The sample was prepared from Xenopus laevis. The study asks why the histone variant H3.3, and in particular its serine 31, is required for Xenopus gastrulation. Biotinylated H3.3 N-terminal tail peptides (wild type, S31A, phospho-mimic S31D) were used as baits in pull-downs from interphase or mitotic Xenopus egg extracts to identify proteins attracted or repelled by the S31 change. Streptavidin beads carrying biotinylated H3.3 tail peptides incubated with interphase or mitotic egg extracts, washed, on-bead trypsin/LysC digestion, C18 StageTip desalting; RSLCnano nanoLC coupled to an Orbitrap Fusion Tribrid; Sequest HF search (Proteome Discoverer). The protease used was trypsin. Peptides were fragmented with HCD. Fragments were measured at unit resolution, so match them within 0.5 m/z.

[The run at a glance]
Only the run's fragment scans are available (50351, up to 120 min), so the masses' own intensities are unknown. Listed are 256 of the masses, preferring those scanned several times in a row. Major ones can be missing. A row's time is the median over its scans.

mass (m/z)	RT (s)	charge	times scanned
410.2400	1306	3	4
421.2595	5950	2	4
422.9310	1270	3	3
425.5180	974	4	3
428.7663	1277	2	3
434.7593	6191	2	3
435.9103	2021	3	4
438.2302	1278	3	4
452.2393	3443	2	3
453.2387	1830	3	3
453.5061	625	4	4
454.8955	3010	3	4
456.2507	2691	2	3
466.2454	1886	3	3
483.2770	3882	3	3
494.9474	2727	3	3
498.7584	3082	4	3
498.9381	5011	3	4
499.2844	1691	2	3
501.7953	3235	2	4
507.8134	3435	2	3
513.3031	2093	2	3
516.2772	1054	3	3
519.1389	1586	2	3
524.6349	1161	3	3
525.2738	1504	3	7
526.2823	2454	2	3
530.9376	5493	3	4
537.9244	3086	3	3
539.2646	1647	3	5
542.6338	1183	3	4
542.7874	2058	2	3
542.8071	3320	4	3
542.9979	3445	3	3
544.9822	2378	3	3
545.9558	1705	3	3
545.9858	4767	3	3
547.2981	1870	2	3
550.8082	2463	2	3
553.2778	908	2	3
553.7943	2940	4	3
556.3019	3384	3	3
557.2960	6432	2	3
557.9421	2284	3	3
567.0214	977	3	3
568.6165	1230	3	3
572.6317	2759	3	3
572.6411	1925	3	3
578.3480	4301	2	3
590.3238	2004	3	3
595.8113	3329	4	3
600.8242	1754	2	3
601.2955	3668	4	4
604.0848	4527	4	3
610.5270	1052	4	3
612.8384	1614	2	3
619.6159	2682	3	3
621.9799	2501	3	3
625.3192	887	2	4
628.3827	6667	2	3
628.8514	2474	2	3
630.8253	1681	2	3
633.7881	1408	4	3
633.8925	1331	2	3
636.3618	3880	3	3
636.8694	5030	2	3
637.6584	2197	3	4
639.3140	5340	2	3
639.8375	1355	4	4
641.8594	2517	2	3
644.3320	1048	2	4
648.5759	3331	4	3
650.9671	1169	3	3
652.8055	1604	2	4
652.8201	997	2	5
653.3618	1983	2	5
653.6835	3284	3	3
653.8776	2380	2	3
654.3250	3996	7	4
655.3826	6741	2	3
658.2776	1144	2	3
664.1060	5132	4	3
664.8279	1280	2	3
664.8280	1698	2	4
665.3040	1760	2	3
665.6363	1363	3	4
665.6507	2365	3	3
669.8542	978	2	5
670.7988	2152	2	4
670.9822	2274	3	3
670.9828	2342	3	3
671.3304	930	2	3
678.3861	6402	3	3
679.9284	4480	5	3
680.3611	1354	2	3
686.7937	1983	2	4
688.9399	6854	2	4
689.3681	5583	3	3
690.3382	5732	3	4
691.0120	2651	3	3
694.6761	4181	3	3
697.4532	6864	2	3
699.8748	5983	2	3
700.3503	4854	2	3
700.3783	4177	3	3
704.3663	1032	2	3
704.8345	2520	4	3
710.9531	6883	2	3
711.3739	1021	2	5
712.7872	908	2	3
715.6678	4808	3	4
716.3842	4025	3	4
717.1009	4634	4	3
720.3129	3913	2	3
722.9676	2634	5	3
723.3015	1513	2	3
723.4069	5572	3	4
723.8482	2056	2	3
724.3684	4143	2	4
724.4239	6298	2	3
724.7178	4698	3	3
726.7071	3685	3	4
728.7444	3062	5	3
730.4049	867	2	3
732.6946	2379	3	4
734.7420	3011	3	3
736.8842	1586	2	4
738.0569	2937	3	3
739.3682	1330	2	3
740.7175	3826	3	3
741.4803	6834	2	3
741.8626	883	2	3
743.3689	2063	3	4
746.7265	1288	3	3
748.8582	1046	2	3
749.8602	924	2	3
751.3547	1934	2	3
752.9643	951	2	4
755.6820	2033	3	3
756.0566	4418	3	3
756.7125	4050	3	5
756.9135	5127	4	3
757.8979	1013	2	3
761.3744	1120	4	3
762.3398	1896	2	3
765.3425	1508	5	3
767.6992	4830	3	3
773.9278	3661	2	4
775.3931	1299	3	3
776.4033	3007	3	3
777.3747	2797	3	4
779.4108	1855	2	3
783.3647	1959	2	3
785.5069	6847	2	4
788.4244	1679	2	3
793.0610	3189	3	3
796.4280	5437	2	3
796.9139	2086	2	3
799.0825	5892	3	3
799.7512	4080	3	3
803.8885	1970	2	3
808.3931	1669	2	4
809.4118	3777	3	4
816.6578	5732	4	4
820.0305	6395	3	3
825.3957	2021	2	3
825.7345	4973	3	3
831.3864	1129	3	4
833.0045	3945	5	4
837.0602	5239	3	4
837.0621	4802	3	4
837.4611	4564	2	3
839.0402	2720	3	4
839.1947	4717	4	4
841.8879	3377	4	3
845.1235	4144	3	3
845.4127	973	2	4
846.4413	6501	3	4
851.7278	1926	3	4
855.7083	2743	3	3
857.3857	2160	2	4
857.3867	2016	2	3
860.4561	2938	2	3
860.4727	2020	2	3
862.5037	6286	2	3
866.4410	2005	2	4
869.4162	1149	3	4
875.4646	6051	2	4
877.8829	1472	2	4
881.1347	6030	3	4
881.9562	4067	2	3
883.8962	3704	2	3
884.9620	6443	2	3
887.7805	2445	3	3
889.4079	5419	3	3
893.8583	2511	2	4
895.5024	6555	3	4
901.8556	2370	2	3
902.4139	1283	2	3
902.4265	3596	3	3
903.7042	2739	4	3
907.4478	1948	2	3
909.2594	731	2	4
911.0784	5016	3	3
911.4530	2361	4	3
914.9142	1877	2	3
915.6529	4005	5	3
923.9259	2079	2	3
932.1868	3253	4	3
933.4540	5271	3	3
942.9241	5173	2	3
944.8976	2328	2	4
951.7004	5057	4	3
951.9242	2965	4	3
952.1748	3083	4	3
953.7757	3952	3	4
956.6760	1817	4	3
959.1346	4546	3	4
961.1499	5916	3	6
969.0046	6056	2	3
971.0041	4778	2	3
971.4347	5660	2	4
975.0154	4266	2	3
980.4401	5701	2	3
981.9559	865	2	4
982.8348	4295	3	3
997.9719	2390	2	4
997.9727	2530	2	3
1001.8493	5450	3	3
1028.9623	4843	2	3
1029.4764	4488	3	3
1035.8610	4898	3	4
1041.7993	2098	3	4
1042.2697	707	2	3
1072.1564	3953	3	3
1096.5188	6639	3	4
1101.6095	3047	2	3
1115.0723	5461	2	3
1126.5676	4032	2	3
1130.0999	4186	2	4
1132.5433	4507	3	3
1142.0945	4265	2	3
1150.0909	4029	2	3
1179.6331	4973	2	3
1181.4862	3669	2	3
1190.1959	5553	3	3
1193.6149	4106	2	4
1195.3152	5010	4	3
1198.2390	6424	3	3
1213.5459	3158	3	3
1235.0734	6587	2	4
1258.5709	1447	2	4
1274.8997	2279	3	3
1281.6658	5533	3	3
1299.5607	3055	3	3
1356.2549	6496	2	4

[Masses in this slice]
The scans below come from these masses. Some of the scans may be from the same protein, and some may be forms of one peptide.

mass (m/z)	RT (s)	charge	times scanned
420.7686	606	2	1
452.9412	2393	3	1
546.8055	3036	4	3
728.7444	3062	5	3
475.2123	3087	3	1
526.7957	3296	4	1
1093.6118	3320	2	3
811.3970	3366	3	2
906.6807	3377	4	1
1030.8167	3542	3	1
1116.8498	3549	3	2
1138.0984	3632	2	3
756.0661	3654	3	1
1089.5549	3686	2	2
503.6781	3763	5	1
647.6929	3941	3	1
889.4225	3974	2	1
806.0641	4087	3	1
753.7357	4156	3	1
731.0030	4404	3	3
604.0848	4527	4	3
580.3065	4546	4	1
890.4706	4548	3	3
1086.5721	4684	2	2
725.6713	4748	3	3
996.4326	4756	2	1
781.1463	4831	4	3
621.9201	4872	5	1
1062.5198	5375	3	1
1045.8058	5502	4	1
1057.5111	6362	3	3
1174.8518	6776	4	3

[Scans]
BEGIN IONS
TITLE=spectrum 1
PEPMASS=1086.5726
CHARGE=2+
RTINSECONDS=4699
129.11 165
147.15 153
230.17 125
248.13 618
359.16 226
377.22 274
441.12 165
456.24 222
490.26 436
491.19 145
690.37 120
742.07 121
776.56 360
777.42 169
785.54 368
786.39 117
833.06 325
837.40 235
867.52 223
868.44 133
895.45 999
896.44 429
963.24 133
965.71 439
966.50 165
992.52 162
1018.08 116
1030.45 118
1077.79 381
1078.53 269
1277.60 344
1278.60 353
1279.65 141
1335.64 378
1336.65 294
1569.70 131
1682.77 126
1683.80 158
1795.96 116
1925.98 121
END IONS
Interpreted peaks: 129.11 -> y1-H2O | 147.15 -> y1 | 230.17 -> y2-H2O | 248.13 -> y2 | 359.16 -> y3-H2O | 377.22 -> y3 | 456.24 -> b4 | 490.26 -> y4 | 491.19 -> y4 isotope | 690.37 -> y6 | 742.07 -> b14++ | 785.54 -> b15++ | 833.06 -> b16-H2O++ | 837.40 -> y7 | 867.52 -> a9 | 895.45 -> b9 | 896.44 -> b9 isotope | 963.24 -> b18++ | 965.71 -> y18++ | 992.52 -> b10 | 1030.45 -> y19++ | 1077.79 -> p-H2O++ | 1078.53 -> p-NH3++ | 1277.60 -> y11 | 1335.64 -> b13 | 1336.65 -> b13 isotope | 1569.70 -> b15 | 1682.77 -> b16 | 1683.80 -> b16 isotope | 1795.96 -> b17
Peptide call: IEGRPGATLPPMDFSILETK
Match confidence: 99%
From: Pyruvate carboxylase (LOC108715122, A0A1L8GCZ4)

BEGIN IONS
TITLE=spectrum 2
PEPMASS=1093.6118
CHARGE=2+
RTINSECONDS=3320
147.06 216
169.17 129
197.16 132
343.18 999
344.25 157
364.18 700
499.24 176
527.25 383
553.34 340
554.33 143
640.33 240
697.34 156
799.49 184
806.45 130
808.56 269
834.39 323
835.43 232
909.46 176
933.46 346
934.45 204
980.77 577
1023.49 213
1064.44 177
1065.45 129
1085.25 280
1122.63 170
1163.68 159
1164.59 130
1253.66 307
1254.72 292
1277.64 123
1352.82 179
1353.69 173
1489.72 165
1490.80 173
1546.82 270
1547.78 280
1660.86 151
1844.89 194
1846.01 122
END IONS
Interpreted peaks: 147.06 -> y1 | 343.18 -> y3 | 364.18 -> b3 | 499.24 -> a4 | 527.25 -> b4 | 553.34 -> y5 | 554.33 -> y5 isotope | 640.33 -> b5 | 697.34 -> b6 | 806.45 -> a7 | 808.56 -> b15-H2O++ | 834.39 -> b7 | 909.46 -> y9 | 933.46 -> b8 | 934.45 -> b8 isotope | 980.77 -> y18++ | 1023.49 -> y10 | 1064.44 -> b9 | 1065.45 -> b9 isotope | 1122.63 -> y11 | 1163.68 -> b10 | 1164.59 -> b10 isotope | 1253.66 -> y12 | 1254.72 -> y12 isotope | 1277.64 -> b11 | 1352.82 -> y13 | 1353.69 -> y13 isotope | 1489.72 -> y14 | 1490.80 -> y14 isotope | 1546.82 -> y15 | 1547.78 -> y15 isotope
Peptide call: LLHYLGHVMVNGPTTPIPVK
Match confidence: 99%
From: Pyruvate carboxylase (LOC108715122, A0A1L8GCZ4)

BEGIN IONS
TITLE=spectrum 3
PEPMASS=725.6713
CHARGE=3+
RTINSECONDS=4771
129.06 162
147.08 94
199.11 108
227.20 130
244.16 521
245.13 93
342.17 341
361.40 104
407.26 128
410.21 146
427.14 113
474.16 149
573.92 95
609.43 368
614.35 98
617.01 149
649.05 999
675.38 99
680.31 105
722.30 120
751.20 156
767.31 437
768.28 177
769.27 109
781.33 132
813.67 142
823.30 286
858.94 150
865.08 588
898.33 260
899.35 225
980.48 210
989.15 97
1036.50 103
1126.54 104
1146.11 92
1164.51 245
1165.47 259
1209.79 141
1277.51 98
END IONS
Interpreted peaks: 129.06 -> y1-H2O | 147.08 -> y1 | 199.11 -> b2-NH3 | 227.20 -> y2-NH3 | 244.16 -> y2 | 407.26 -> y3 | 573.92 -> b10-H2O++ | 609.43 -> y5 | 680.31 -> y6 | 722.30 -> b6 | 767.31 -> y7 | 768.28 -> y7 isotope | 823.30 -> b7 | 898.33 -> y8 | 980.48 -> y17++ | 1126.54 -> y10 | 1164.51 -> b10 | 1277.51 -> b11
Peptide call: SKYDDITPEDIMSAAMYPK
Match confidence: 99%
From: Pyruvate carboxylase (LOC108715122, A0A1L8GCZ4)

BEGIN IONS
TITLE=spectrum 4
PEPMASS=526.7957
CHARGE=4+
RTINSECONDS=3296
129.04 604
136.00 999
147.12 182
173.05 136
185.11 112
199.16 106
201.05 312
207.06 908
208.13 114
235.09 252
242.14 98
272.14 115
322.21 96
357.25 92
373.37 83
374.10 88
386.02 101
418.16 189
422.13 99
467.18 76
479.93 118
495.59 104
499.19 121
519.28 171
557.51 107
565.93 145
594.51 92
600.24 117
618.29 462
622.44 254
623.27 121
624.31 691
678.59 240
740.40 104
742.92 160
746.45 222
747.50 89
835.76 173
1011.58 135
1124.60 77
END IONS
Interpreted peaks: 129.04 -> y1-H2O | 136.00 -> Imm-Y | 147.12 -> y1 | 207.06 -> a2 | 235.09 -> b2 | 418.16 -> y4 | 479.93 -> y9++ | 519.28 -> y5 | 565.93 -> y11++ | 600.24 -> y6-H2O or y17+++ | 618.29 -> y6 | 622.44 -> y12++ | 624.31 -> y18+++ or b18+++ | 742.92 -> y14++ | 746.45 -> y7 | 747.50 -> y7 isotope | 835.76 -> y16++
Peptide call: AYAEANKILGDVIKVTPSSK
Match confidence: 99%
From: Pyruvate carboxylase (LOC108715122, A0A1L8GCZ4)

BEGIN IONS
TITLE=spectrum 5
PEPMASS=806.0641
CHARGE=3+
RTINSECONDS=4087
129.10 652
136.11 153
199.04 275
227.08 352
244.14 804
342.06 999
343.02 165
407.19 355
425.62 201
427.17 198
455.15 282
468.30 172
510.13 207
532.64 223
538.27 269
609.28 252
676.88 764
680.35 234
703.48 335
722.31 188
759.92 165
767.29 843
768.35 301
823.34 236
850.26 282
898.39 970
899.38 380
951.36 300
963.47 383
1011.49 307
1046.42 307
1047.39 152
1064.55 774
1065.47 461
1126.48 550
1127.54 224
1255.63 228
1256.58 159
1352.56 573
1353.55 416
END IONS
Relative to scan 3, this peptide measures about 241.18 Da heavier. Shared peaks include that scan's y2, y3, y5, y6, y7, y8 and y10. Shifted by that mass: that scan's b6 to 963.47 (b8 here), b7 to 1064.55 (b9 here).
Interpreted peaks: 129.10 -> y1-H2O | 136.11 -> Imm-Y | 227.08 -> y2-NH3 | 244.14 -> y2 | 407.19 -> y3 | 425.62 -> b7++ | 532.64 -> b9++ | 538.27 -> y4 | 609.28 -> y5 | 676.88 -> y12++ | 680.35 -> y6 | 703.48 -> b12++ | 759.92 -> b13++ | 767.29 -> y7 | 768.35 -> y7 isotope | 850.26 -> b7 | 898.39 -> y8 | 899.38 -> y8 isotope | 963.47 -> b8 | 1011.49 -> y9 | 1064.55 -> b9 | 1065.47 -> b9 isotope | 1126.48 -> y10 | 1127.54 -> y10 isotope | 1255.63 -> y11 | 1256.58 -> y11 isotope | 1352.56 -> y12 | 1353.55 -> y12 isotope
Peptide call: LKSKYDDITPEDIMSAAMYPK
Match confidence: 99%
From: Pyruvate carboxylase (LOC108715122, A0A1L8GCZ4)

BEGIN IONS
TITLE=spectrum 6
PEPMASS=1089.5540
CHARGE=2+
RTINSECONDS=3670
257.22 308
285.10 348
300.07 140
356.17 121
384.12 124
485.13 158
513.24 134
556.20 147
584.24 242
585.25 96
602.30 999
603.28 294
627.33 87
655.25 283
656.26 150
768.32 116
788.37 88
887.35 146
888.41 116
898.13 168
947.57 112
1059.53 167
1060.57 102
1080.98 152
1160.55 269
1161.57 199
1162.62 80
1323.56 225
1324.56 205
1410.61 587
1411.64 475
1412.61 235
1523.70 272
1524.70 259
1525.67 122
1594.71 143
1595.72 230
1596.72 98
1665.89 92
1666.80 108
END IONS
Interpreted peaks: 285.10 -> b4 | 356.17 -> a5 | 384.12 -> b5 | 485.13 -> a6 | 513.24 -> b6 | 556.20 -> a7 | 584.24 -> b7 | 602.30 -> y5 | 603.28 -> y5 isotope | 627.33 -> a8 | 655.25 -> b8 | 656.26 -> b8 isotope | 768.32 -> b9 | 788.37 -> y7 | 887.35 -> y8 | 898.13 -> y17++ | 947.57 -> y18++ | 1059.53 -> y10 | 1060.57 -> y10 isotope | 1160.55 -> y11 | 1161.57 -> y11 isotope | 1323.56 -> y12 | 1324.56 -> y12 isotope | 1410.61 -> y13 | 1411.64 -> y13 isotope | 1523.70 -> y14 | 1524.70 -> y14 isotope | 1594.71 -> y15 | 1665.89 -> y16 | 1666.80 -> y16 isotope
Peptide call: AGGVVEAAISYTGDVADPTRTK
Match confidence: 99%
From: Pyruvate carboxylase (LOC108715122, A0A1L8GCZ4)

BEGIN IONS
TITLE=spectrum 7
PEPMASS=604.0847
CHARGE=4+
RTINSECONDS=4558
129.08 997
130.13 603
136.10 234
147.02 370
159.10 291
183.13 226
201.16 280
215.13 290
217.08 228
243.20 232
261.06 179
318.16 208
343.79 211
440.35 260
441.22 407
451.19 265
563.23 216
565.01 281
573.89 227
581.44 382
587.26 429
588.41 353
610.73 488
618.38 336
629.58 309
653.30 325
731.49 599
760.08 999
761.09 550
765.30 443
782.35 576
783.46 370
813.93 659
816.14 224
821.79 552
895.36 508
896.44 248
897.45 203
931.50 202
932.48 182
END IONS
Compared with scan 1, the neutral mass is about 241.18 Da heavier. Recurring here: scan 1's b9 and y1. Shifted by that mass: scan 1's y3 to 618.38 (y5 here), y4 to 731.49 (y6 here), y6 to 931.50 (y8 here).
Interpreted peaks: 129.08 -> y1-H2O | 147.02 -> y1 | 215.13 -> a2 | 243.20 -> b2 | 610.73 -> b12++ | 618.38 -> y5 | 731.49 -> y6 | 760.08 -> y13++ | 782.35 -> b8 | 783.46 -> b8 isotope | 895.36 -> b9 | 896.44 -> b9 isotope | 931.50 -> y8
Peptide call: IEGRPGATLPPMDFSILETKLK
Match confidence: 90%
From: Pyruvate carboxylase (LOC108715122, A0A1L8GCZ4)

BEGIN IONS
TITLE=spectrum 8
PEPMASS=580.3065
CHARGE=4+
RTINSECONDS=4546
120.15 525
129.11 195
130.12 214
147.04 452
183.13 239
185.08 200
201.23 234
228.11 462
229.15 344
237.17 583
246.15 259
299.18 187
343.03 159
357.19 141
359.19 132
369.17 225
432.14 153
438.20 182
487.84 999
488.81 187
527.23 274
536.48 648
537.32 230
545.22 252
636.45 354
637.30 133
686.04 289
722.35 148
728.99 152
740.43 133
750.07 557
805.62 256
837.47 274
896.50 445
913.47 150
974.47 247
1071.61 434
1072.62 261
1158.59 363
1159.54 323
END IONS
Interpreted peaks: 120.15 -> Imm-F | 129.11 -> y1-H2O | 130.12 -> y1-NH3 | 147.04 -> y1 | 228.11 -> y2-H2O | 237.17 -> y4++ | 246.15 -> y2 | 359.19 -> y3 or a4 | 369.17 -> b4-H2O | 487.84 -> y8++ | 527.23 -> b6-H2O | 536.48 -> y9++ | 545.22 -> b6 | 636.45 -> y11++ | 686.04 -> y12++ | 750.07 -> y14++ | 837.47 -> y7 | 974.47 -> y8 | 1071.61 -> y9 | 1072.62 -> y9 isotope | 1158.59 -> y10 | 1159.54 -> y10 isotope
Peptide call: LDSASAFQGAVISPHYDSLLVK
Match confidence: 99%
From: Pyruvate carboxylase (LOC108715122, A0A1L8GCZ4)

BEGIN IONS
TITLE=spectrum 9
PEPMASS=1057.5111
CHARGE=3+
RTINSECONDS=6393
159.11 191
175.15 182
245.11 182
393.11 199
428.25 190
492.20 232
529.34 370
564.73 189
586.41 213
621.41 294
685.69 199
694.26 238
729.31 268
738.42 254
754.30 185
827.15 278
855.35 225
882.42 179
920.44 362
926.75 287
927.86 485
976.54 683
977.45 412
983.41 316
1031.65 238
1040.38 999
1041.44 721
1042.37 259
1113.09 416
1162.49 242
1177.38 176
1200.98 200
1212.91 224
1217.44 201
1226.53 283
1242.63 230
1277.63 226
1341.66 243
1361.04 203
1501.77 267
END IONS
Interpreted peaks: 159.11 -> Imm-W | 175.15 -> y1 | 393.11 -> y3 | 428.25 -> y7++ | 492.20 -> y4 | 564.73 -> b10++ | 621.41 -> b11++ | 754.30 -> y6 | 855.35 -> y7 | 983.41 -> y9 | 1040.38 -> y10 | 1041.44 -> y10 isotope | 1200.98 -> y21-H2O++ or b22-NH3++ | 1226.53 -> y11 | 1501.77 -> b13
Peptide call: IAPFVSHNFNNLFSLENWGGATFDVAM(ox)R
Match confidence: 90%
From: Pyruvate carboxylase (LOC108715122, A0A1L8GCZ4)

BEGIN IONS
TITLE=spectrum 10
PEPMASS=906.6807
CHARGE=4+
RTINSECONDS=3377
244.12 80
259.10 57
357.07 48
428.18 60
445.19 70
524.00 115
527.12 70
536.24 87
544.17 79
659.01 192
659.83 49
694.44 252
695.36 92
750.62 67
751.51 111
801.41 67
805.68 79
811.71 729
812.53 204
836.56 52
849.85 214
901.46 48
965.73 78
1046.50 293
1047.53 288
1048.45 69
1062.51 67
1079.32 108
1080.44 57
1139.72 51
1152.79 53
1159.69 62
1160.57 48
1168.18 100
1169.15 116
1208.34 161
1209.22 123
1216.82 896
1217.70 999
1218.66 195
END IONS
Interpreted peaks: 259.10 -> b3 | 428.18 -> b5-NH3 | 445.19 -> b5 | 527.12 -> b6-NH3 | 536.24 -> y4 | 544.17 -> b6 | 801.41 -> y14++ | 811.71 -> y22+++ | 965.73 -> y17++ | 1079.32 -> b10 | 1139.72 -> y20++ | 1168.18 -> y21++ | 1216.82 -> y22++ | 1217.70 -> b22++
Peptide call: SGNADVYENEIPGGQYTNLHFQAHSMGLGNKFK
Match confidence: 99%
From: Pyruvate carboxylase (LOC108715122, A0A1L8GCZ4)

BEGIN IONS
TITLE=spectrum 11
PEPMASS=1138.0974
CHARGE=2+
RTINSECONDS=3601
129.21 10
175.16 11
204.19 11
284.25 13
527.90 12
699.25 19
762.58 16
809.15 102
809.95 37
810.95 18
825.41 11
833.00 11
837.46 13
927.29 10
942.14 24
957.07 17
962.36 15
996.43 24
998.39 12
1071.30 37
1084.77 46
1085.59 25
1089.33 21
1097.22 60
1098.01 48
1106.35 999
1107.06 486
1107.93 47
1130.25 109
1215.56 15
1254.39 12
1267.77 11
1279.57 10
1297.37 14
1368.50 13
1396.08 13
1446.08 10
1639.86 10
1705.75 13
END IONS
Interpreted peaks: 175.16 -> y1 | 809.15 -> y14++
Peptide call: GLLLM(ox)DTTFRDAHQSLLATR
Match confidence: 90%
From: Pyruvate carboxylase (LOC108715122, A0A1L8GCZ4)

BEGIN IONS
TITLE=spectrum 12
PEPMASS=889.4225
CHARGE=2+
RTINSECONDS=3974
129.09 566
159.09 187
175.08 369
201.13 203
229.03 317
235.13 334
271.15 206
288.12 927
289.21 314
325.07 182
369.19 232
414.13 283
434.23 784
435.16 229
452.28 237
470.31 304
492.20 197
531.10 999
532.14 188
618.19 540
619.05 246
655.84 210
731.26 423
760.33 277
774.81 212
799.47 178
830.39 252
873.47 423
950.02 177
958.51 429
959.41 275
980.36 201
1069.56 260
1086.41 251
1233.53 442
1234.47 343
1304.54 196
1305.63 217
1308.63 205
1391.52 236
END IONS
Compared with scan 8, this peptide measures about 540.37 Da lighter. Moved by the same mass: that scan's y8 to 434.23 (y3 here), y9 to 531.10 (y4 here), y10 to 618.19 (y5 here).
Interpreted peaks: 201.13 -> a2 | 229.03 -> b2 | 288.12 -> a3 | 369.19 -> b4-H2O | 434.23 -> y3 | 435.16 -> y3 isotope | 531.10 -> y4 | 532.14 -> y4 isotope | 618.19 -> y5 | 619.05 -> y5 isotope | 731.26 -> y6 | 830.39 -> y7 | 958.51 -> y9 | 959.41 -> y9 isotope | 1086.41 -> y10 | 1233.53 -> y11 | 1234.47 -> y11 isotope | 1304.54 -> y12 | 1391.52 -> y13
Peptide call: LDSASAFQGAVISPHYD
Match confidence: 99%
From: Pyruvate carboxylase (LOC108715122, A0A1L8GCZ4)

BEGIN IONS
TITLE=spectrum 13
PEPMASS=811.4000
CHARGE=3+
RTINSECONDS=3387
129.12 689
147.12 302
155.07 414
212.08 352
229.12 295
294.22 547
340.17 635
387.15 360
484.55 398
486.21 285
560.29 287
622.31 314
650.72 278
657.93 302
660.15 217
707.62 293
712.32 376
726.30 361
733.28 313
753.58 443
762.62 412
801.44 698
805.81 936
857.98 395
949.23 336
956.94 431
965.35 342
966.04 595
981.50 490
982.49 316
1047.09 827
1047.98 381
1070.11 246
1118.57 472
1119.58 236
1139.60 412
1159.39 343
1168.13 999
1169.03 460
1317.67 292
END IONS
Against scan 10, this peptide measures about 1191.52 Da lighter. Recurring here: that scan's y14++, y17++, y20++ and y21++. Shifted by that mass, divided by the ion's charge: scan 10's b22++ to 622.31 (b11++ here).
Interpreted peaks: 129.12 -> y1-H2O | 147.12 -> y1 | 155.07 -> b2 | 212.08 -> b3 | 294.22 -> y2 | 340.17 -> b4 | 484.55 -> b13+++ or b9++ | 486.21 -> b5-NH3 | 622.31 -> b11++ | 650.72 -> y12-H2O++ or y12-NH3++ | 657.93 -> b12++ | 707.62 -> b20-H2O+++ | 726.30 -> b13++ | 733.28 -> y13++ | 801.44 -> y14++ | 857.98 -> y15++ | 949.23 -> b18++ | 965.35 -> y17++ | 981.50 -> y9 | 982.49 -> y9 isotope | 1047.09 -> y18++ | 1070.11 -> b20++ | 1118.57 -> y10 | 1119.58 -> y10 isotope | 1139.60 -> y20++ | 1168.13 -> y21++ | 1317.67 -> y12
Peptide call: PGGQYTNLHFQAHSMGLGNKFK
Match confidence: 99%
From: Pyruvate carboxylase (LOC108715122, A0A1L8GCZ4)

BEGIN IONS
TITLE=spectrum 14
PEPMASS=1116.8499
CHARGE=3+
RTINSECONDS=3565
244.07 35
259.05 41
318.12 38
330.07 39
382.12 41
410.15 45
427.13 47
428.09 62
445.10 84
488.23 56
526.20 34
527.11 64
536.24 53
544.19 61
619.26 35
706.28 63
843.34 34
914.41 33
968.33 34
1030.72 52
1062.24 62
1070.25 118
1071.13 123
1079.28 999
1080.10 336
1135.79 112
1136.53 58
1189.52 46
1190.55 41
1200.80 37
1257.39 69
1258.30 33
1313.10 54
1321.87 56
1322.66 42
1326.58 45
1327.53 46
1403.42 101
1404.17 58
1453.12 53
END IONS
Compared with scan 10, this peptide measures about 275.17 Da lighter. The peaks in common include scan 10's b3, b5 and b6.
Interpreted peaks: 244.07 -> y2-NH3 | 259.05 -> b3 | 318.12 -> y3 | 330.07 -> b4 | 427.13 -> b5-H2O | 428.09 -> b5-NH3 | 445.10 -> b5 | 488.23 -> y5 | 526.20 -> b6-H2O | 527.11 -> b6-NH3 | 544.19 -> b6 | 619.26 -> y6 | 706.28 -> y7 | 843.34 -> y8 | 914.41 -> y9 | 1070.25 -> y20-H2O++ | 1079.28 -> b10 or y20++ | 1135.79 -> y21++ | 1189.52 -> y11 | 1190.55 -> y11 isotope | 1326.58 -> y12 | 1327.53 -> y12 isotope | 1403.42 -> y25++ or b14 | 1453.12 -> y26++
Peptide call: SGNADVYENEIPGGQYTNLHFQAHSMGLGNK
Match confidence: 99%
From: Pyruvate carboxylase (LOC108715122, A0A1L8GCZ4)

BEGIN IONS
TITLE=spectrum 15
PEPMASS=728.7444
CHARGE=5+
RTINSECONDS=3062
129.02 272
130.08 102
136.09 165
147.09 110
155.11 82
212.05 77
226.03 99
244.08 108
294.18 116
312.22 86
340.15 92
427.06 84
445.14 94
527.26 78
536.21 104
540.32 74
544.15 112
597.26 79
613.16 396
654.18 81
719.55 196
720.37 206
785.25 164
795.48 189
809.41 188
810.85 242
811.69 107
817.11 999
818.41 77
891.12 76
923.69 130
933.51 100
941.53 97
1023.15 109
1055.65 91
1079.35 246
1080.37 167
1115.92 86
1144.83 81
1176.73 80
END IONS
Compared with scan 10, the neutral mass is about 15.99 Da heavier. Shared peaks include that scan's b5, b6, b10 and y4. Moved by the same mass, divided by the ion's charge: that scan's y14++ to 809.41, y22+++ to 817.11.
Interpreted peaks: 129.02 -> y1-H2O | 136.09 -> Imm-Y | 147.09 -> y1 | 212.05 -> y3++ | 294.18 -> y2 | 427.06 -> b5-H2O | 445.14 -> b5 | 527.26 -> b6-NH3 | 536.21 -> y4 | 540.32 -> b10++ | 544.15 -> b6 | 597.26 -> b11++ | 809.41 -> y14++ | 817.11 -> y22+++ | 818.41 -> b8-H2O | 1079.35 -> b10
Peptide call: SGNADVYENEIPGGQYTNLHFQAHSM(ox)GLGNKFK
Match confidence: 90%
From: Pyruvate carboxylase (LOC108715122, A0A1L8GCZ4)

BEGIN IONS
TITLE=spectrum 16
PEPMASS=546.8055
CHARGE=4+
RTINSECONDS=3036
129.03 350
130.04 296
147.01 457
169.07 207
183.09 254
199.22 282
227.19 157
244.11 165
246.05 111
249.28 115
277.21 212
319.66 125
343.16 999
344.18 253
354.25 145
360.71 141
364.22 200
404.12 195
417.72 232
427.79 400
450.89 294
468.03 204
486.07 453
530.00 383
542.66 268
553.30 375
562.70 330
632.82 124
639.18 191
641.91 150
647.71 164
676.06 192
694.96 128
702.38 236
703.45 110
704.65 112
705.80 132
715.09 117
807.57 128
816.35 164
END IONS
Interpreted peaks: 129.03 -> y1-H2O | 147.01 -> y1 | 199.22 -> a2 | 227.19 -> b2 | 246.05 -> y2 | 277.21 -> y5++ | 343.16 -> y3 | 364.22 -> b3 | 417.72 -> b7++ or y8++ | 553.30 -> y5 | 676.06 -> y13++ or b12++ | 807.57 -> b15-H2O++
Peptide call: LLHYLGHVM(ox)VNGPT(-h2o)TPIPVK
Match confidence: 40%
Close rivals: LLHYLGHVM(ox)VNGPTT(-h2o)PIPVK - 40%
Too few site-determining ions to place the modification firmly.
From: Pyruvate carboxylase (LOC108715122, A0A1L8GCZ4)

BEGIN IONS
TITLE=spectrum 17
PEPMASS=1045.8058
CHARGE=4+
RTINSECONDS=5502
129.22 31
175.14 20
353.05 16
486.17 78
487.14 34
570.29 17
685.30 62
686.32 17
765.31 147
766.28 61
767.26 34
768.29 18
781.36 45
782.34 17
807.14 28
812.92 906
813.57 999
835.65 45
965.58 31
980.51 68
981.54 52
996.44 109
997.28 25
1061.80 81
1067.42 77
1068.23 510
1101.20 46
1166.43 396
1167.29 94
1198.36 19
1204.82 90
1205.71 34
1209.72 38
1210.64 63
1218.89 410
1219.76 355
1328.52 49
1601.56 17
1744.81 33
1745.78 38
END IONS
Interpreted peaks: 175.14 -> y1 | 570.29 -> b6 | 685.30 -> b7 | 686.32 -> b7 isotope | 765.31 -> b8-NH3 | 766.28 -> b8-NH3 isotope | 812.92 -> y22+++ | 835.65 -> y15++ | 980.51 -> b10 | 981.54 -> b10 isotope | 1061.80 -> y29-H2O+++ | 1166.43 -> y32+++ | 1209.72 -> y22-H2O++ | 1218.89 -> y22++ | 1744.81 -> b17 | 1745.78 -> b17 isotope
Peptide call: AKPSSVDPVVPPIPMNDPPPGFRDILLREGPEGFAQAIR
Match confidence: 90%
From: Pyruvate carboxylase (LOC108715122, A0A1L8GCZ4)

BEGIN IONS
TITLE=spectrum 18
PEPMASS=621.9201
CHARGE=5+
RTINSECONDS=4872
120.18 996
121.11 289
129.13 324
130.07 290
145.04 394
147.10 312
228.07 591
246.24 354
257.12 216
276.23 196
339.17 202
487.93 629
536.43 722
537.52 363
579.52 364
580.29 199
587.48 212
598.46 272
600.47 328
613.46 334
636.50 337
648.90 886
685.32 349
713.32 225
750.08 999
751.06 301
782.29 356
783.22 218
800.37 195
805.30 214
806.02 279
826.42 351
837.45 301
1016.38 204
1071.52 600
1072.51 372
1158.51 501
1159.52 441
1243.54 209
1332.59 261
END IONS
Relative to scan 8, the neutral mass is about 787.37 Da heavier. Recurring here: that scan's y2, y7, y8++, y9, y9++, y10, y11++ and y14++. Shifted by that mass: that scan's b6 to 1332.59 (b14 here).
Interpreted peaks: 120.18 -> Imm-F | 129.13 -> y1-H2O | 145.04 -> b2 | 147.10 -> y1 | 228.07 -> y2-H2O | 246.24 -> y2 | 487.93 -> y8++ | 536.43 -> y9++ | 636.50 -> y11++ | 750.08 -> y14++ | 837.45 -> y7 | 1016.38 -> b10 | 1071.52 -> y9 | 1072.51 -> y9 isotope | 1158.51 -> y10 | 1159.52 -> y10 isotope | 1243.54 -> b13-H2O | 1332.59 -> b14
Peptide call: SGEGMGIRLDSASAFQGAVISPHYDSLLVK
Match confidence: 90%
From: Pyruvate carboxylase (LOC108715122, A0A1L8GCZ4)

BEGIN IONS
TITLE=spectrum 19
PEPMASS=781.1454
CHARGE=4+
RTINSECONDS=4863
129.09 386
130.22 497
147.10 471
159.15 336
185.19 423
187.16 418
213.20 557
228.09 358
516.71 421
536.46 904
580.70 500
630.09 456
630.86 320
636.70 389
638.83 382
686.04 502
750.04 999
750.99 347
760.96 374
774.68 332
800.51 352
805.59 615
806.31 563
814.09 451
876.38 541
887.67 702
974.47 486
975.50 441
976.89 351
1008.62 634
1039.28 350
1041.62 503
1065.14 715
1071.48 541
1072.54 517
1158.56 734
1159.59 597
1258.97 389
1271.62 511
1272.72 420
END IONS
Compared with scan 18, the neutral mass is about 15.99 Da heavier. Shared peaks include scan 18's y1, y9, y9++, y10 and y14++.
Interpreted peaks: 129.09 -> y1-H2O | 147.10 -> y1 | 228.09 -> y2-H2O | 516.71 -> b10++ | 536.46 -> y9++ | 686.04 -> y12++ | 750.04 -> y14++ | 814.09 -> y15++ | 876.38 -> b18++ | 887.67 -> y16++ | 974.47 -> y8 | 1071.48 -> y9 | 1158.56 -> y10 | 1271.62 -> y11 | 1272.72 -> y11 isotope
Peptide call: SGEGM(ox)GIRLDSASAFQGAVISPHYDSLLVK
Match confidence: 90%
From: Pyruvate carboxylase (LOC108715122, A0A1L8GCZ4)

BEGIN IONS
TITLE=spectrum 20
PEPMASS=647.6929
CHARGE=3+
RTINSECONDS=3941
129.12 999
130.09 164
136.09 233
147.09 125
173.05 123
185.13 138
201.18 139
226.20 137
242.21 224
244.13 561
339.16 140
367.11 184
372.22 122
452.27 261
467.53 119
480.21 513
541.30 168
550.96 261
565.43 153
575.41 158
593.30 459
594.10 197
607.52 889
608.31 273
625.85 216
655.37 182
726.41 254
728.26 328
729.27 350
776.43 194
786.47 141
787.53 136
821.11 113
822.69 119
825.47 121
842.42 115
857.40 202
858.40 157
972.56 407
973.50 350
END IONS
Interpreted peaks: 129.12 -> b2 or y1-H2O | 147.09 -> y1 | 226.20 -> y2-H2O | 244.13 -> y2 | 339.16 -> a4 | 367.11 -> b4 | 372.22 -> y3 | 480.21 -> b5 | 550.96 -> y10++ | 593.30 -> b6 | 594.10 -> b6 isotope | 607.52 -> y11++ | 655.37 -> y6 | 726.41 -> y7 | 728.26 -> b7 | 729.27 -> b14++ | 776.43 -> b15-H2O++ | 857.40 -> y8 | 972.56 -> y9
Peptide call: AGTHILC(diox)IKDMAGLLKPK
Match confidence: 90%
From: Pyruvate carboxylase (LOC108715122, A0A1L8GCZ4)

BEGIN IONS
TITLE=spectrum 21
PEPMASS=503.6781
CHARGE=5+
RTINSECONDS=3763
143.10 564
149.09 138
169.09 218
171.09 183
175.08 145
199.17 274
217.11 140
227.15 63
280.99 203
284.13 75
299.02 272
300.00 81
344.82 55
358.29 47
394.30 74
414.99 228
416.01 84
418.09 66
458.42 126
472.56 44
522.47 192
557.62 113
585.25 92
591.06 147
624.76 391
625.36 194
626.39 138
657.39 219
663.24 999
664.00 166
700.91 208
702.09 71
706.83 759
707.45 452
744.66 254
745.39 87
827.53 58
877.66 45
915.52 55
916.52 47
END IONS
Interpreted peaks: 143.10 -> a2 | 171.09 -> b2 | 175.08 -> y1 | 199.17 -> b4++ | 284.13 -> b3 | 358.29 -> y6++ | 414.99 -> y7++ | 418.09 -> y11+++ | 458.42 -> y8++ | 522.47 -> y9++ | 585.25 -> y5-NH3 or y15-H2O+++ | 591.06 -> y10++ or y15+++ | 624.76 -> y16+++ | 625.36 -> b6-H2O | 663.24 -> y17+++ | 706.83 -> y18+++ | 744.66 -> y19+++ or b7 | 915.52 -> y8
Peptide call: GLLLMDTTFRDAHQSLLATRVR
Match confidence: 99%
From: Pyruvate carboxylase (LOC108715122, A0A1L8GCZ4)

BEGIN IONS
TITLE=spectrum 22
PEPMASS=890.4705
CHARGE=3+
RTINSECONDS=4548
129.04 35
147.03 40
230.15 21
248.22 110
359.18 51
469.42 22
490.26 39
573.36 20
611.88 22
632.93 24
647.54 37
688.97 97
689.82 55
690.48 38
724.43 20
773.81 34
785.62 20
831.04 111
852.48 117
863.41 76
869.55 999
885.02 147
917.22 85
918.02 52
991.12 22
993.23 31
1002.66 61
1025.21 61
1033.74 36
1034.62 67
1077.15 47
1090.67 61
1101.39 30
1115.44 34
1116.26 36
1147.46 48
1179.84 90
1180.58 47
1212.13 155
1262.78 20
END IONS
Against scan 1, the neutral mass is about 497.26 Da heavier. Shared peaks include that scan's y1, y2, y4 and y6.
Interpreted peaks: 147.03 -> y1 | 230.15 -> y2-H2O | 248.22 -> y2 | 359.18 -> y3-H2O | 469.42 -> b8++ | 490.26 -> y4 | 647.54 -> y11++ | 688.97 -> b13++ | 690.48 -> y6 | 724.43 -> b6 | 852.48 -> y23+++ | 917.22 -> b17++ | 1025.21 -> b19-H2O++ | 1034.62 -> b9 | 1090.67 -> b20++
Peptide call: DLPRIEGRPGATLPPM(ox)DFSILETK
Match confidence: 98%
From: Pyruvate carboxylase (LOC108715122, A0A1L8GCZ4)

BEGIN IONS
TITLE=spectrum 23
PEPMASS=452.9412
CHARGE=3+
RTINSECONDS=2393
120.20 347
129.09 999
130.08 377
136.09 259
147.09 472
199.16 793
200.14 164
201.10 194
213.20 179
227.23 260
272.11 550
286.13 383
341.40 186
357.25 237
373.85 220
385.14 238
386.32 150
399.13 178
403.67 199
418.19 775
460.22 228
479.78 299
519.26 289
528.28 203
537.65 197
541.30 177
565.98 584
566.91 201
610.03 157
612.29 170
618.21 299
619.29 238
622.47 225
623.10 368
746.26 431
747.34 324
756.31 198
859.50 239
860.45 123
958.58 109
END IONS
Compared with scan 4, this peptide measures about 747.35 Da lighter. The peaks in common include scan 4's y1, y4, y5, y6, y9++, y11++ and y12++.
Interpreted peaks: 129.09 -> y1-H2O | 147.09 -> y1 | 199.16 -> a2 | 227.23 -> b2 | 373.85 -> y7++ | 399.13 -> b4 | 418.19 -> y4 | 479.78 -> y9++ | 519.26 -> y5 | 528.28 -> y10-H2O++ | 537.65 -> y10++ | 565.98 -> y11++ | 618.21 -> y6 | 622.47 -> y12++ | 859.50 -> y8 | 860.45 -> y8 isotope | 958.58 -> y9
Peptide call: ILGDVIKVTPSSK
Match confidence: 99%
From: Pyruvate carboxylase (LOC108715122, A0A1L8GCZ4)

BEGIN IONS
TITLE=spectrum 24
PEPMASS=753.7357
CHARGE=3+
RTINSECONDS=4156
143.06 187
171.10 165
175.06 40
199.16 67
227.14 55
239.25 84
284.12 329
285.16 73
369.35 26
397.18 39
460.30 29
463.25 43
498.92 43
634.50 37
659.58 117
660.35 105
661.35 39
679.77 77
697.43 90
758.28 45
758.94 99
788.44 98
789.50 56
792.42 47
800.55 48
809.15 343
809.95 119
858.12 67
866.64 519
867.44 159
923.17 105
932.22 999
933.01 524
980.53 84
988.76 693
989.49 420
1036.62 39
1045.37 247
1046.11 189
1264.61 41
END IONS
Compared with scan 21, this peptide measures about 255.17 Da lighter. The peaks in common include scan 21's b2, b3, b4++ and y1.
Interpreted peaks: 143.06 -> a2 | 171.10 -> b2 | 175.06 -> y1 | 199.16 -> b4++ | 284.12 -> b3 | 369.35 -> a4 | 397.18 -> b4 | 460.30 -> y4 | 463.25 -> y8++ | 498.92 -> y9++ | 634.50 -> y11++ | 659.58 -> y17+++ or b12-NH3++ | 697.43 -> y18+++ | 758.28 -> y13++ | 788.44 -> y7 | 789.50 -> y7 isotope | 809.15 -> y14++ | 866.64 -> y15++ | 923.17 -> y16-H2O++ | 932.22 -> y16++ | 988.76 -> y17++ | 1045.37 -> y18++
Peptide call: GLLLMDTTFRDAHQSLLATR
Match confidence: 99%
From: Pyruvate carboxylase (LOC108715122, A0A1L8GCZ4)

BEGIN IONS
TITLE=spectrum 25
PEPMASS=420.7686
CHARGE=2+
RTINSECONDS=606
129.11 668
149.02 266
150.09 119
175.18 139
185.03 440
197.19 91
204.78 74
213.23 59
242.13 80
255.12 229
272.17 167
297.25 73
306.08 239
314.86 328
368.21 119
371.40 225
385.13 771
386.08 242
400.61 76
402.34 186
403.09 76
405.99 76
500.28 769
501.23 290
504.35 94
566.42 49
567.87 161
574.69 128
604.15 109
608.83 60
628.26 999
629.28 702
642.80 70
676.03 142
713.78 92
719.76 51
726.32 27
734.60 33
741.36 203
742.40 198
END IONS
Interpreted peaks: 175.18 -> y1 | 185.03 -> a2 | 213.23 -> b2 | 255.12 -> y2-NH3 | 272.17 -> y2 | 314.86 -> y5++ | 368.21 -> y3-NH3 | 371.40 -> y6++ | 385.13 -> y3 | 386.08 -> y3 isotope | 500.28 -> y4 | 501.23 -> y4 isotope | 628.26 -> y5 | 741.36 -> y6
Peptide call: VLKDLPR
Match confidence: 95%
From: Pyruvate carboxylase (LOC108715122, A0A1L8GCZ4)

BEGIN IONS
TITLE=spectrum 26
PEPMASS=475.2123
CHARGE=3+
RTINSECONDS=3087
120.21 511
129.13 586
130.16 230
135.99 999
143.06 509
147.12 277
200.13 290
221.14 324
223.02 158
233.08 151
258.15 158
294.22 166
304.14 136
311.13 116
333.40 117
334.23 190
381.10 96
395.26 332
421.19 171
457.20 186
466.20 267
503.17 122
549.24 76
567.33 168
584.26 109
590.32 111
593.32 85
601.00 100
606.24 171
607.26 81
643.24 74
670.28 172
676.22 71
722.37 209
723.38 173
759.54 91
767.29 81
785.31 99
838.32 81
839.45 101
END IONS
Interpreted peaks: 120.21 -> Imm-F | 129.13 -> y1-H2O | 135.99 -> Imm-Y | 143.06 -> a2 | 147.12 -> y1 | 294.22 -> y2 | 334.23 -> b3 | 395.26 -> y3 | 421.19 -> b4 | 466.20 -> y4 | 549.24 -> y5-H2O | 567.33 -> y5 | 670.28 -> y6 | 767.29 -> y7-H2O | 785.31 -> y7
Peptide call: GLYSAFDCTATM(ox)K
Match confidence: 99%
From: Pyruvate carboxylase (LOC108715122, A0A1L8GCZ4)

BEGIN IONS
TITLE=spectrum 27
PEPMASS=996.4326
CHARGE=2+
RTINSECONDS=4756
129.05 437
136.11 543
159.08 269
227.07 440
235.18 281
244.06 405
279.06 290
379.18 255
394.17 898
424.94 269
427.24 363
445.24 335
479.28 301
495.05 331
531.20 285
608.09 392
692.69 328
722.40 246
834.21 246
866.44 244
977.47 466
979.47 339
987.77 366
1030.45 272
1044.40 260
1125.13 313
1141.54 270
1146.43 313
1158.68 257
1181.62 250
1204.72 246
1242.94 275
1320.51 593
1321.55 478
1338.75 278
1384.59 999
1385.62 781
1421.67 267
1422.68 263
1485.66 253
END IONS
Interpreted peaks: 129.05 -> y1-H2O | 244.06 -> y2 | 279.06 -> b2 | 394.17 -> b3 | 608.09 -> b5 | 692.69 -> y12++ | 834.21 -> b7 | 987.77 -> p-H2O++ | 1044.40 -> b9-H2O | 1141.54 -> y10-NH3 | 1158.68 -> y10 | 1384.59 -> y12 | 1385.62 -> y12 isotope | 1485.66 -> y13
Peptide call: YDDITPEDIM(diox)SAAMYPK
Match confidence: 20%
Close rivals: YDDITPEDIMSAAM(diox)YPK - 15%
Too few site-determining ions to place the modification firmly.
From: Pyruvate carboxylase (LOC108715122, A0A1L8GCZ4), if the peptide is right

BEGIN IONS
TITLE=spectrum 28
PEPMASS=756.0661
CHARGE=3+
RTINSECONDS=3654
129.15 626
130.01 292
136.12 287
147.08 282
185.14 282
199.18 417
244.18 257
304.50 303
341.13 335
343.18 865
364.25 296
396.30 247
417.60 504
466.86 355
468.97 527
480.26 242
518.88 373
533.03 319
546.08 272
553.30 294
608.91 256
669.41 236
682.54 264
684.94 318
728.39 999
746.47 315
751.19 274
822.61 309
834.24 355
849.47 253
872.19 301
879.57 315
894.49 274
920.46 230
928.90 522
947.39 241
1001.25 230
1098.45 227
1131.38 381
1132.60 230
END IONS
Compared with scan 2, the neutral mass is about 79.97 Da heavier. Shared peaks include scan 2's b3, y1, y3 and y5.
Interpreted peaks: 129.15 -> y1-H2O | 136.12 -> Imm-Y | 147.08 -> y1 | 199.18 -> a2 | 343.18 -> y3 | 364.25 -> b3 | 466.86 -> y8++ | 533.03 -> b9++ | 553.30 -> y5 | 669.41 -> a6
Peptide call: LLHYLGHVMVNGPTT(ph)PIPVK
Match confidence: 65%
Close rivals: LLHYLGHVMVNGPT(ph)TPIPVK - 20%
Too few site-determining ions to place the modification firmly.
From: Pyruvate carboxylase (LOC108715122, A0A1L8GCZ4)

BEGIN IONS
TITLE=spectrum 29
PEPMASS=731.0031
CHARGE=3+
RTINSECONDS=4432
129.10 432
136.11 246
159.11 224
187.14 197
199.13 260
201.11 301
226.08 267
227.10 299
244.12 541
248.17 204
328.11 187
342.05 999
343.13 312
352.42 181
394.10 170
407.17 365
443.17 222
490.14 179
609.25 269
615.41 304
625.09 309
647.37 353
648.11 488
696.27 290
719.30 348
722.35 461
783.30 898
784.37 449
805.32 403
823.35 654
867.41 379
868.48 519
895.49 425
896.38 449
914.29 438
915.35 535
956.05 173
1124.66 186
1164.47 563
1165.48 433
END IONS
Compared with scan 3, the neutral mass is about 16.00 Da heavier. Recurring here: that scan's b6, b7, b10, y2 and y3. Shifted by that mass: that scan's y5 to 625.09, y6 to 696.27, y7 to 783.30, y8 to 914.29.
Interpreted peaks: 129.10 -> y1-H2O | 136.11 -> Imm-Y | 199.13 -> b2-NH3 | 226.08 -> y2-H2O | 227.10 -> y2-NH3 | 244.12 -> y2 | 407.17 -> y3 | 609.25 -> b5 | 625.09 -> y5 | 696.27 -> y6 | 722.35 -> b6 | 783.30 -> y7 | 784.37 -> y7 isotope | 805.32 -> b7-H2O | 823.35 -> b7 | 914.29 -> y8 | 1164.47 -> b10 | 1165.48 -> b10 isotope
Peptide call: SKYDDITPEDIMSAAM(ox)YPK
Match confidence: 99%
From: Pyruvate carboxylase (LOC108715122, A0A1L8GCZ4)

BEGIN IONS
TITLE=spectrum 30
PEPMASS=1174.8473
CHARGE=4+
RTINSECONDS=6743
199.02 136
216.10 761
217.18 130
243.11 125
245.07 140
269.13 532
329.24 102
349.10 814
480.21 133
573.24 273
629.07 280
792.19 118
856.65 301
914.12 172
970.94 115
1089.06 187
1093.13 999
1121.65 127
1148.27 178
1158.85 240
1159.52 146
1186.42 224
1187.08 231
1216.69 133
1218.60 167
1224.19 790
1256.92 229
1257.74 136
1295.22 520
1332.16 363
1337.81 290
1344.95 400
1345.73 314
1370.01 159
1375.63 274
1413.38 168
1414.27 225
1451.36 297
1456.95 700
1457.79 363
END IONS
Interpreted peaks: 199.02 -> b2-NH3 | 216.10 -> b2 | 329.24 -> b3 | 573.24 -> b5 | 629.07 -> y10++ | 792.19 -> y13++ | 856.65 -> y14++ | 914.12 -> y15++ | 1148.27 -> y29+++ | 1158.85 -> y19++ | 1344.95 -> y23++ | 1413.38 -> y24++
Peptide call: TNIPFLQNVLNNNQFLHGTVDTQFIDENPDLFNLRPVQNR selected as M+1
Match confidence: 30%
Close rivals: TNIPFLQNVLNNNQFLHGTVDTQFIDENPDLFNLRPVQN(deam)R - 10%; TNIPFLQNVLNNNQFLHGTVDTQFIDEN(deam)PDLFNLRPVQNR - 10%; TNIPFLQNVLNNNQFLHGTVDTQFIDENPDLFN(deam)LRPVQNR - 10%
From: Pyruvate carboxylase (LOC108715122, A0A1L8GCZ4), if the peptide is right

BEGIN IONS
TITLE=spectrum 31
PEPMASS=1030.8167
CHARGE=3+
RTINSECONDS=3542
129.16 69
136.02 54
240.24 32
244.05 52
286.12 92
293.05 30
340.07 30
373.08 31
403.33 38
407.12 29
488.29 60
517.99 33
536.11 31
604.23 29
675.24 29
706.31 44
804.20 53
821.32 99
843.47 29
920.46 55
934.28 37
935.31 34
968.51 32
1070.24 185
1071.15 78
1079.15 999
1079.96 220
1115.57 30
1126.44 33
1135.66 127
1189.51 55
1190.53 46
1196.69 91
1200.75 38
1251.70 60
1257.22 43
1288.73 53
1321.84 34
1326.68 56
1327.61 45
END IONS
Compared with scan 14, this peptide measures about 258.10 Da lighter. The peaks in common include that scan's y5, y7, y8, y11, y12 and y21++. Moved by the same mass: scan 14's b6 to 286.12 (b3 here).
Interpreted peaks: 129.16 -> y1-H2O | 136.02 -> Imm-Y | 286.12 -> b3 | 488.29 -> y5 | 675.24 -> b6-NH3 | 706.31 -> y7 | 804.20 -> b7-NH3 | 821.32 -> b7 | 843.47 -> y8 | 934.28 -> b8 | 1070.24 -> y20-H2O++ | 1079.15 -> y20++ | 1115.57 -> b20-H2O++ | 1135.66 -> y21++ | 1189.51 -> y11 | 1190.53 -> y11 isotope | 1257.22 -> y23++ | 1326.68 -> y12 | 1327.61 -> y12 isotope
Peptide call: ADVYENEIPGGQYTNLHFQAHSMGLGNK
Match confidence: 90%
From: Pyruvate carboxylase (LOC108715122, A0A1L8GCZ4)

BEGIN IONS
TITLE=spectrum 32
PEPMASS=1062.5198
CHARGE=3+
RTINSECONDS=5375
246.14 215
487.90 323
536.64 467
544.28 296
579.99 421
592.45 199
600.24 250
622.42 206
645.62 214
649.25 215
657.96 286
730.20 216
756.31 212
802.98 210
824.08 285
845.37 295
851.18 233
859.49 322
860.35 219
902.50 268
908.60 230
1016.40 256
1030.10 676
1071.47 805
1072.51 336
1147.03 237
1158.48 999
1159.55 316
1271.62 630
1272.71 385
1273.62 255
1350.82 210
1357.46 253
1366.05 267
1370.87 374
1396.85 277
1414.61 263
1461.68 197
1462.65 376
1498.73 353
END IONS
Interpreted peaks: 246.14 -> y2 | 487.90 -> y8++ | 579.99 -> y10++ | 592.45 -> b11++ | 622.42 -> b13-H3PO4++ | 657.96 -> b14-H3PO4++ | 824.08 -> b17-H3PO4++ | 859.49 -> b18-H3PO4++ | 908.60 -> b18++ | 1016.40 -> b10 | 1030.10 -> p-H3PO4+++ | 1071.47 -> y9 | 1072.51 -> y9 isotope | 1158.48 -> y10 | 1159.55 -> y10 isotope | 1271.62 -> y11 | 1272.71 -> y11 isotope | 1357.46 -> b26++ | 1370.87 -> y12 | 1414.61 -> b27++ | 1461.68 -> b28-H2O++ or b15-H3PO4 | 1498.73 -> y14
Peptide call: SGEGMGIRLDS(ph)ASAFQGAVISPHYDSLLVK
Match confidence: 45%
Close rivals: SGEGMGIRLDSAS(ph)AFQGAVISPHYDSLLVK - 30%; S(ph)GEGMGIRLDSASAFQGAVISPHYDSLLVK - 20%
Too few site-determining ions to place the modification firmly.
From: Pyruvate carboxylase (LOC108715122, A0A1L8GCZ4)

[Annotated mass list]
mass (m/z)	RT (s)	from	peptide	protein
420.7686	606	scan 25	VLKDLPR	Pyruvate carboxylase (A0A1L8GCZ4)
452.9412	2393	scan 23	ILGDVIKVTPSSK	Pyruvate carboxylase (A0A1L8GCZ4)
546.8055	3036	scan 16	LLHYLGHVM(ox)VNGPT(-h2o)TPIPVK (site uncertain)	Pyruvate carboxylase (A0A1L8GCZ4)
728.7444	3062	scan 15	SGNADVYENEIPGGQYTNLHFQAHSM(ox)GLGNKFK	Pyruvate carboxylase (A0A1L8GCZ4)
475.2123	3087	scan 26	GLYSAFDCTATM(ox)K	Pyruvate carboxylase (A0A1L8GCZ4)
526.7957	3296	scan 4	AYAEANKILGDVIKVTPSSK	Pyruvate carboxylase (A0A1L8GCZ4)
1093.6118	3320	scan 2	LLHYLGHVMVNGPTTPIPVK	Pyruvate carboxylase (A0A1L8GCZ4)
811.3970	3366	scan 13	PGGQYTNLHFQAHSMGLGNKFK	Pyruvate carboxylase (A0A1L8GCZ4)
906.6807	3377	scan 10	SGNADVYENEIPGGQYTNLHFQAHSMGLGNKFK	Pyruvate carboxylase (A0A1L8GCZ4)
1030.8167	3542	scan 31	ADVYENEIPGGQYTNLHFQAHSMGLGNK	Pyruvate carboxylase (A0A1L8GCZ4)
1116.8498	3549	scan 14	SGNADVYENEIPGGQYTNLHFQAHSMGLGNK	Pyruvate carboxylase (A0A1L8GCZ4)
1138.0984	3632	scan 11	GLLLM(ox)DTTFRDAHQSLLATR	Pyruvate carboxylase (A0A1L8GCZ4)
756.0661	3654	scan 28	LLHYLGHVMVNGPTT(ph)PIPVK (site uncertain)	Pyruvate carboxylase (A0A1L8GCZ4)
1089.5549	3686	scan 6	AGGVVEAAISYTGDVADPTRTK	Pyruvate carboxylase (A0A1L8GCZ4)
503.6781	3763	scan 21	GLLLMDTTFRDAHQSLLATRVR	Pyruvate carboxylase (A0A1L8GCZ4)
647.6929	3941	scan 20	AGTHILC(diox)IKDMAGLLKPK	Pyruvate carboxylase (A0A1L8GCZ4)
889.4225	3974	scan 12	LDSASAFQGAVISPHYD	Pyruvate carboxylase (A0A1L8GCZ4)
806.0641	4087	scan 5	LKSKYDDITPEDIMSAAMYPK	Pyruvate carboxylase (A0A1L8GCZ4)
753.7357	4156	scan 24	GLLLMDTTFRDAHQSLLATR	Pyruvate carboxylase (A0A1L8GCZ4)
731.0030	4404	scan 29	SKYDDITPEDIMSAAM(ox)YPK	Pyruvate carboxylase (A0A1L8GCZ4)
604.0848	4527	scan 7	IEGRPGATLPPMDFSILETKLK	Pyruvate carboxylase (A0A1L8GCZ4)
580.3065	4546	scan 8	LDSASAFQGAVISPHYDSLLVK	Pyruvate carboxylase (A0A1L8GCZ4)
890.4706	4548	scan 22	DLPRIEGRPGATLPPM(ox)DFSILETK	Pyruvate carboxylase (A0A1L8GCZ4)
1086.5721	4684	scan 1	IEGRPGATLPPMDFSILETK	Pyruvate carboxylase (A0A1L8GCZ4)
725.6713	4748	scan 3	SKYDDITPEDIMSAAMYPK	Pyruvate carboxylase (A0A1L8GCZ4)
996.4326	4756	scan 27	YDDITPEDIM(diox)SAAMYPK (only a guess)	Pyruvate carboxylase (A0A1L8GCZ4), if the peptide is right
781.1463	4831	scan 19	SGEGM(ox)GIRLDSASAFQGAVISPHYDSLLVK	Pyruvate carboxylase (A0A1L8GCZ4)
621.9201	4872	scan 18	SGEGMGIRLDSASAFQGAVISPHYDSLLVK	Pyruvate carboxylase (A0A1L8GCZ4)
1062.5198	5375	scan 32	SGEGMGIRLDS(ph)ASAFQGAVISPHYDSLLVK (site uncertain)	Pyruvate carboxylase (A0A1L8GCZ4)
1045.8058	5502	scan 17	AKPSSVDPVVPPIPMNDPPPGFRDILLREGPEGFAQAIR	Pyruvate carboxylase (A0A1L8GCZ4)
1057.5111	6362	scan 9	IAPFVSHNFNNLFSLENWGGATFDVAM(ox)R	Pyruvate carboxylase (A0A1L8GCZ4)
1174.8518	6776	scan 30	TNIPFLQNVLNNNQFLHGTVDTQFIDENPDLFNLRPVQNR selected as M+1 (only a guess)	Pyruvate carboxylase (A0A1L8GCZ4), if the peptide is right

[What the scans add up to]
- Scans 1, 2, 3, 4, 5, 6, 7, 8, 9, 10, 11, 12, 13, 14, 15, 16, 17, 18, 19, 20, 21, 22, 23, 24, 25, 26, 28, 29, 31 and 32: 23 peptides of Pyruvate carboxylase (LOC108715122, A0A1L8GCZ4). These scans cover residues 399-428, 500-558, 562-583, 590-617, 696-717, 733-750, 843-888, 893-912 and 967-1014 of its 1177 residues. Scans 27 and 30 may belong here too.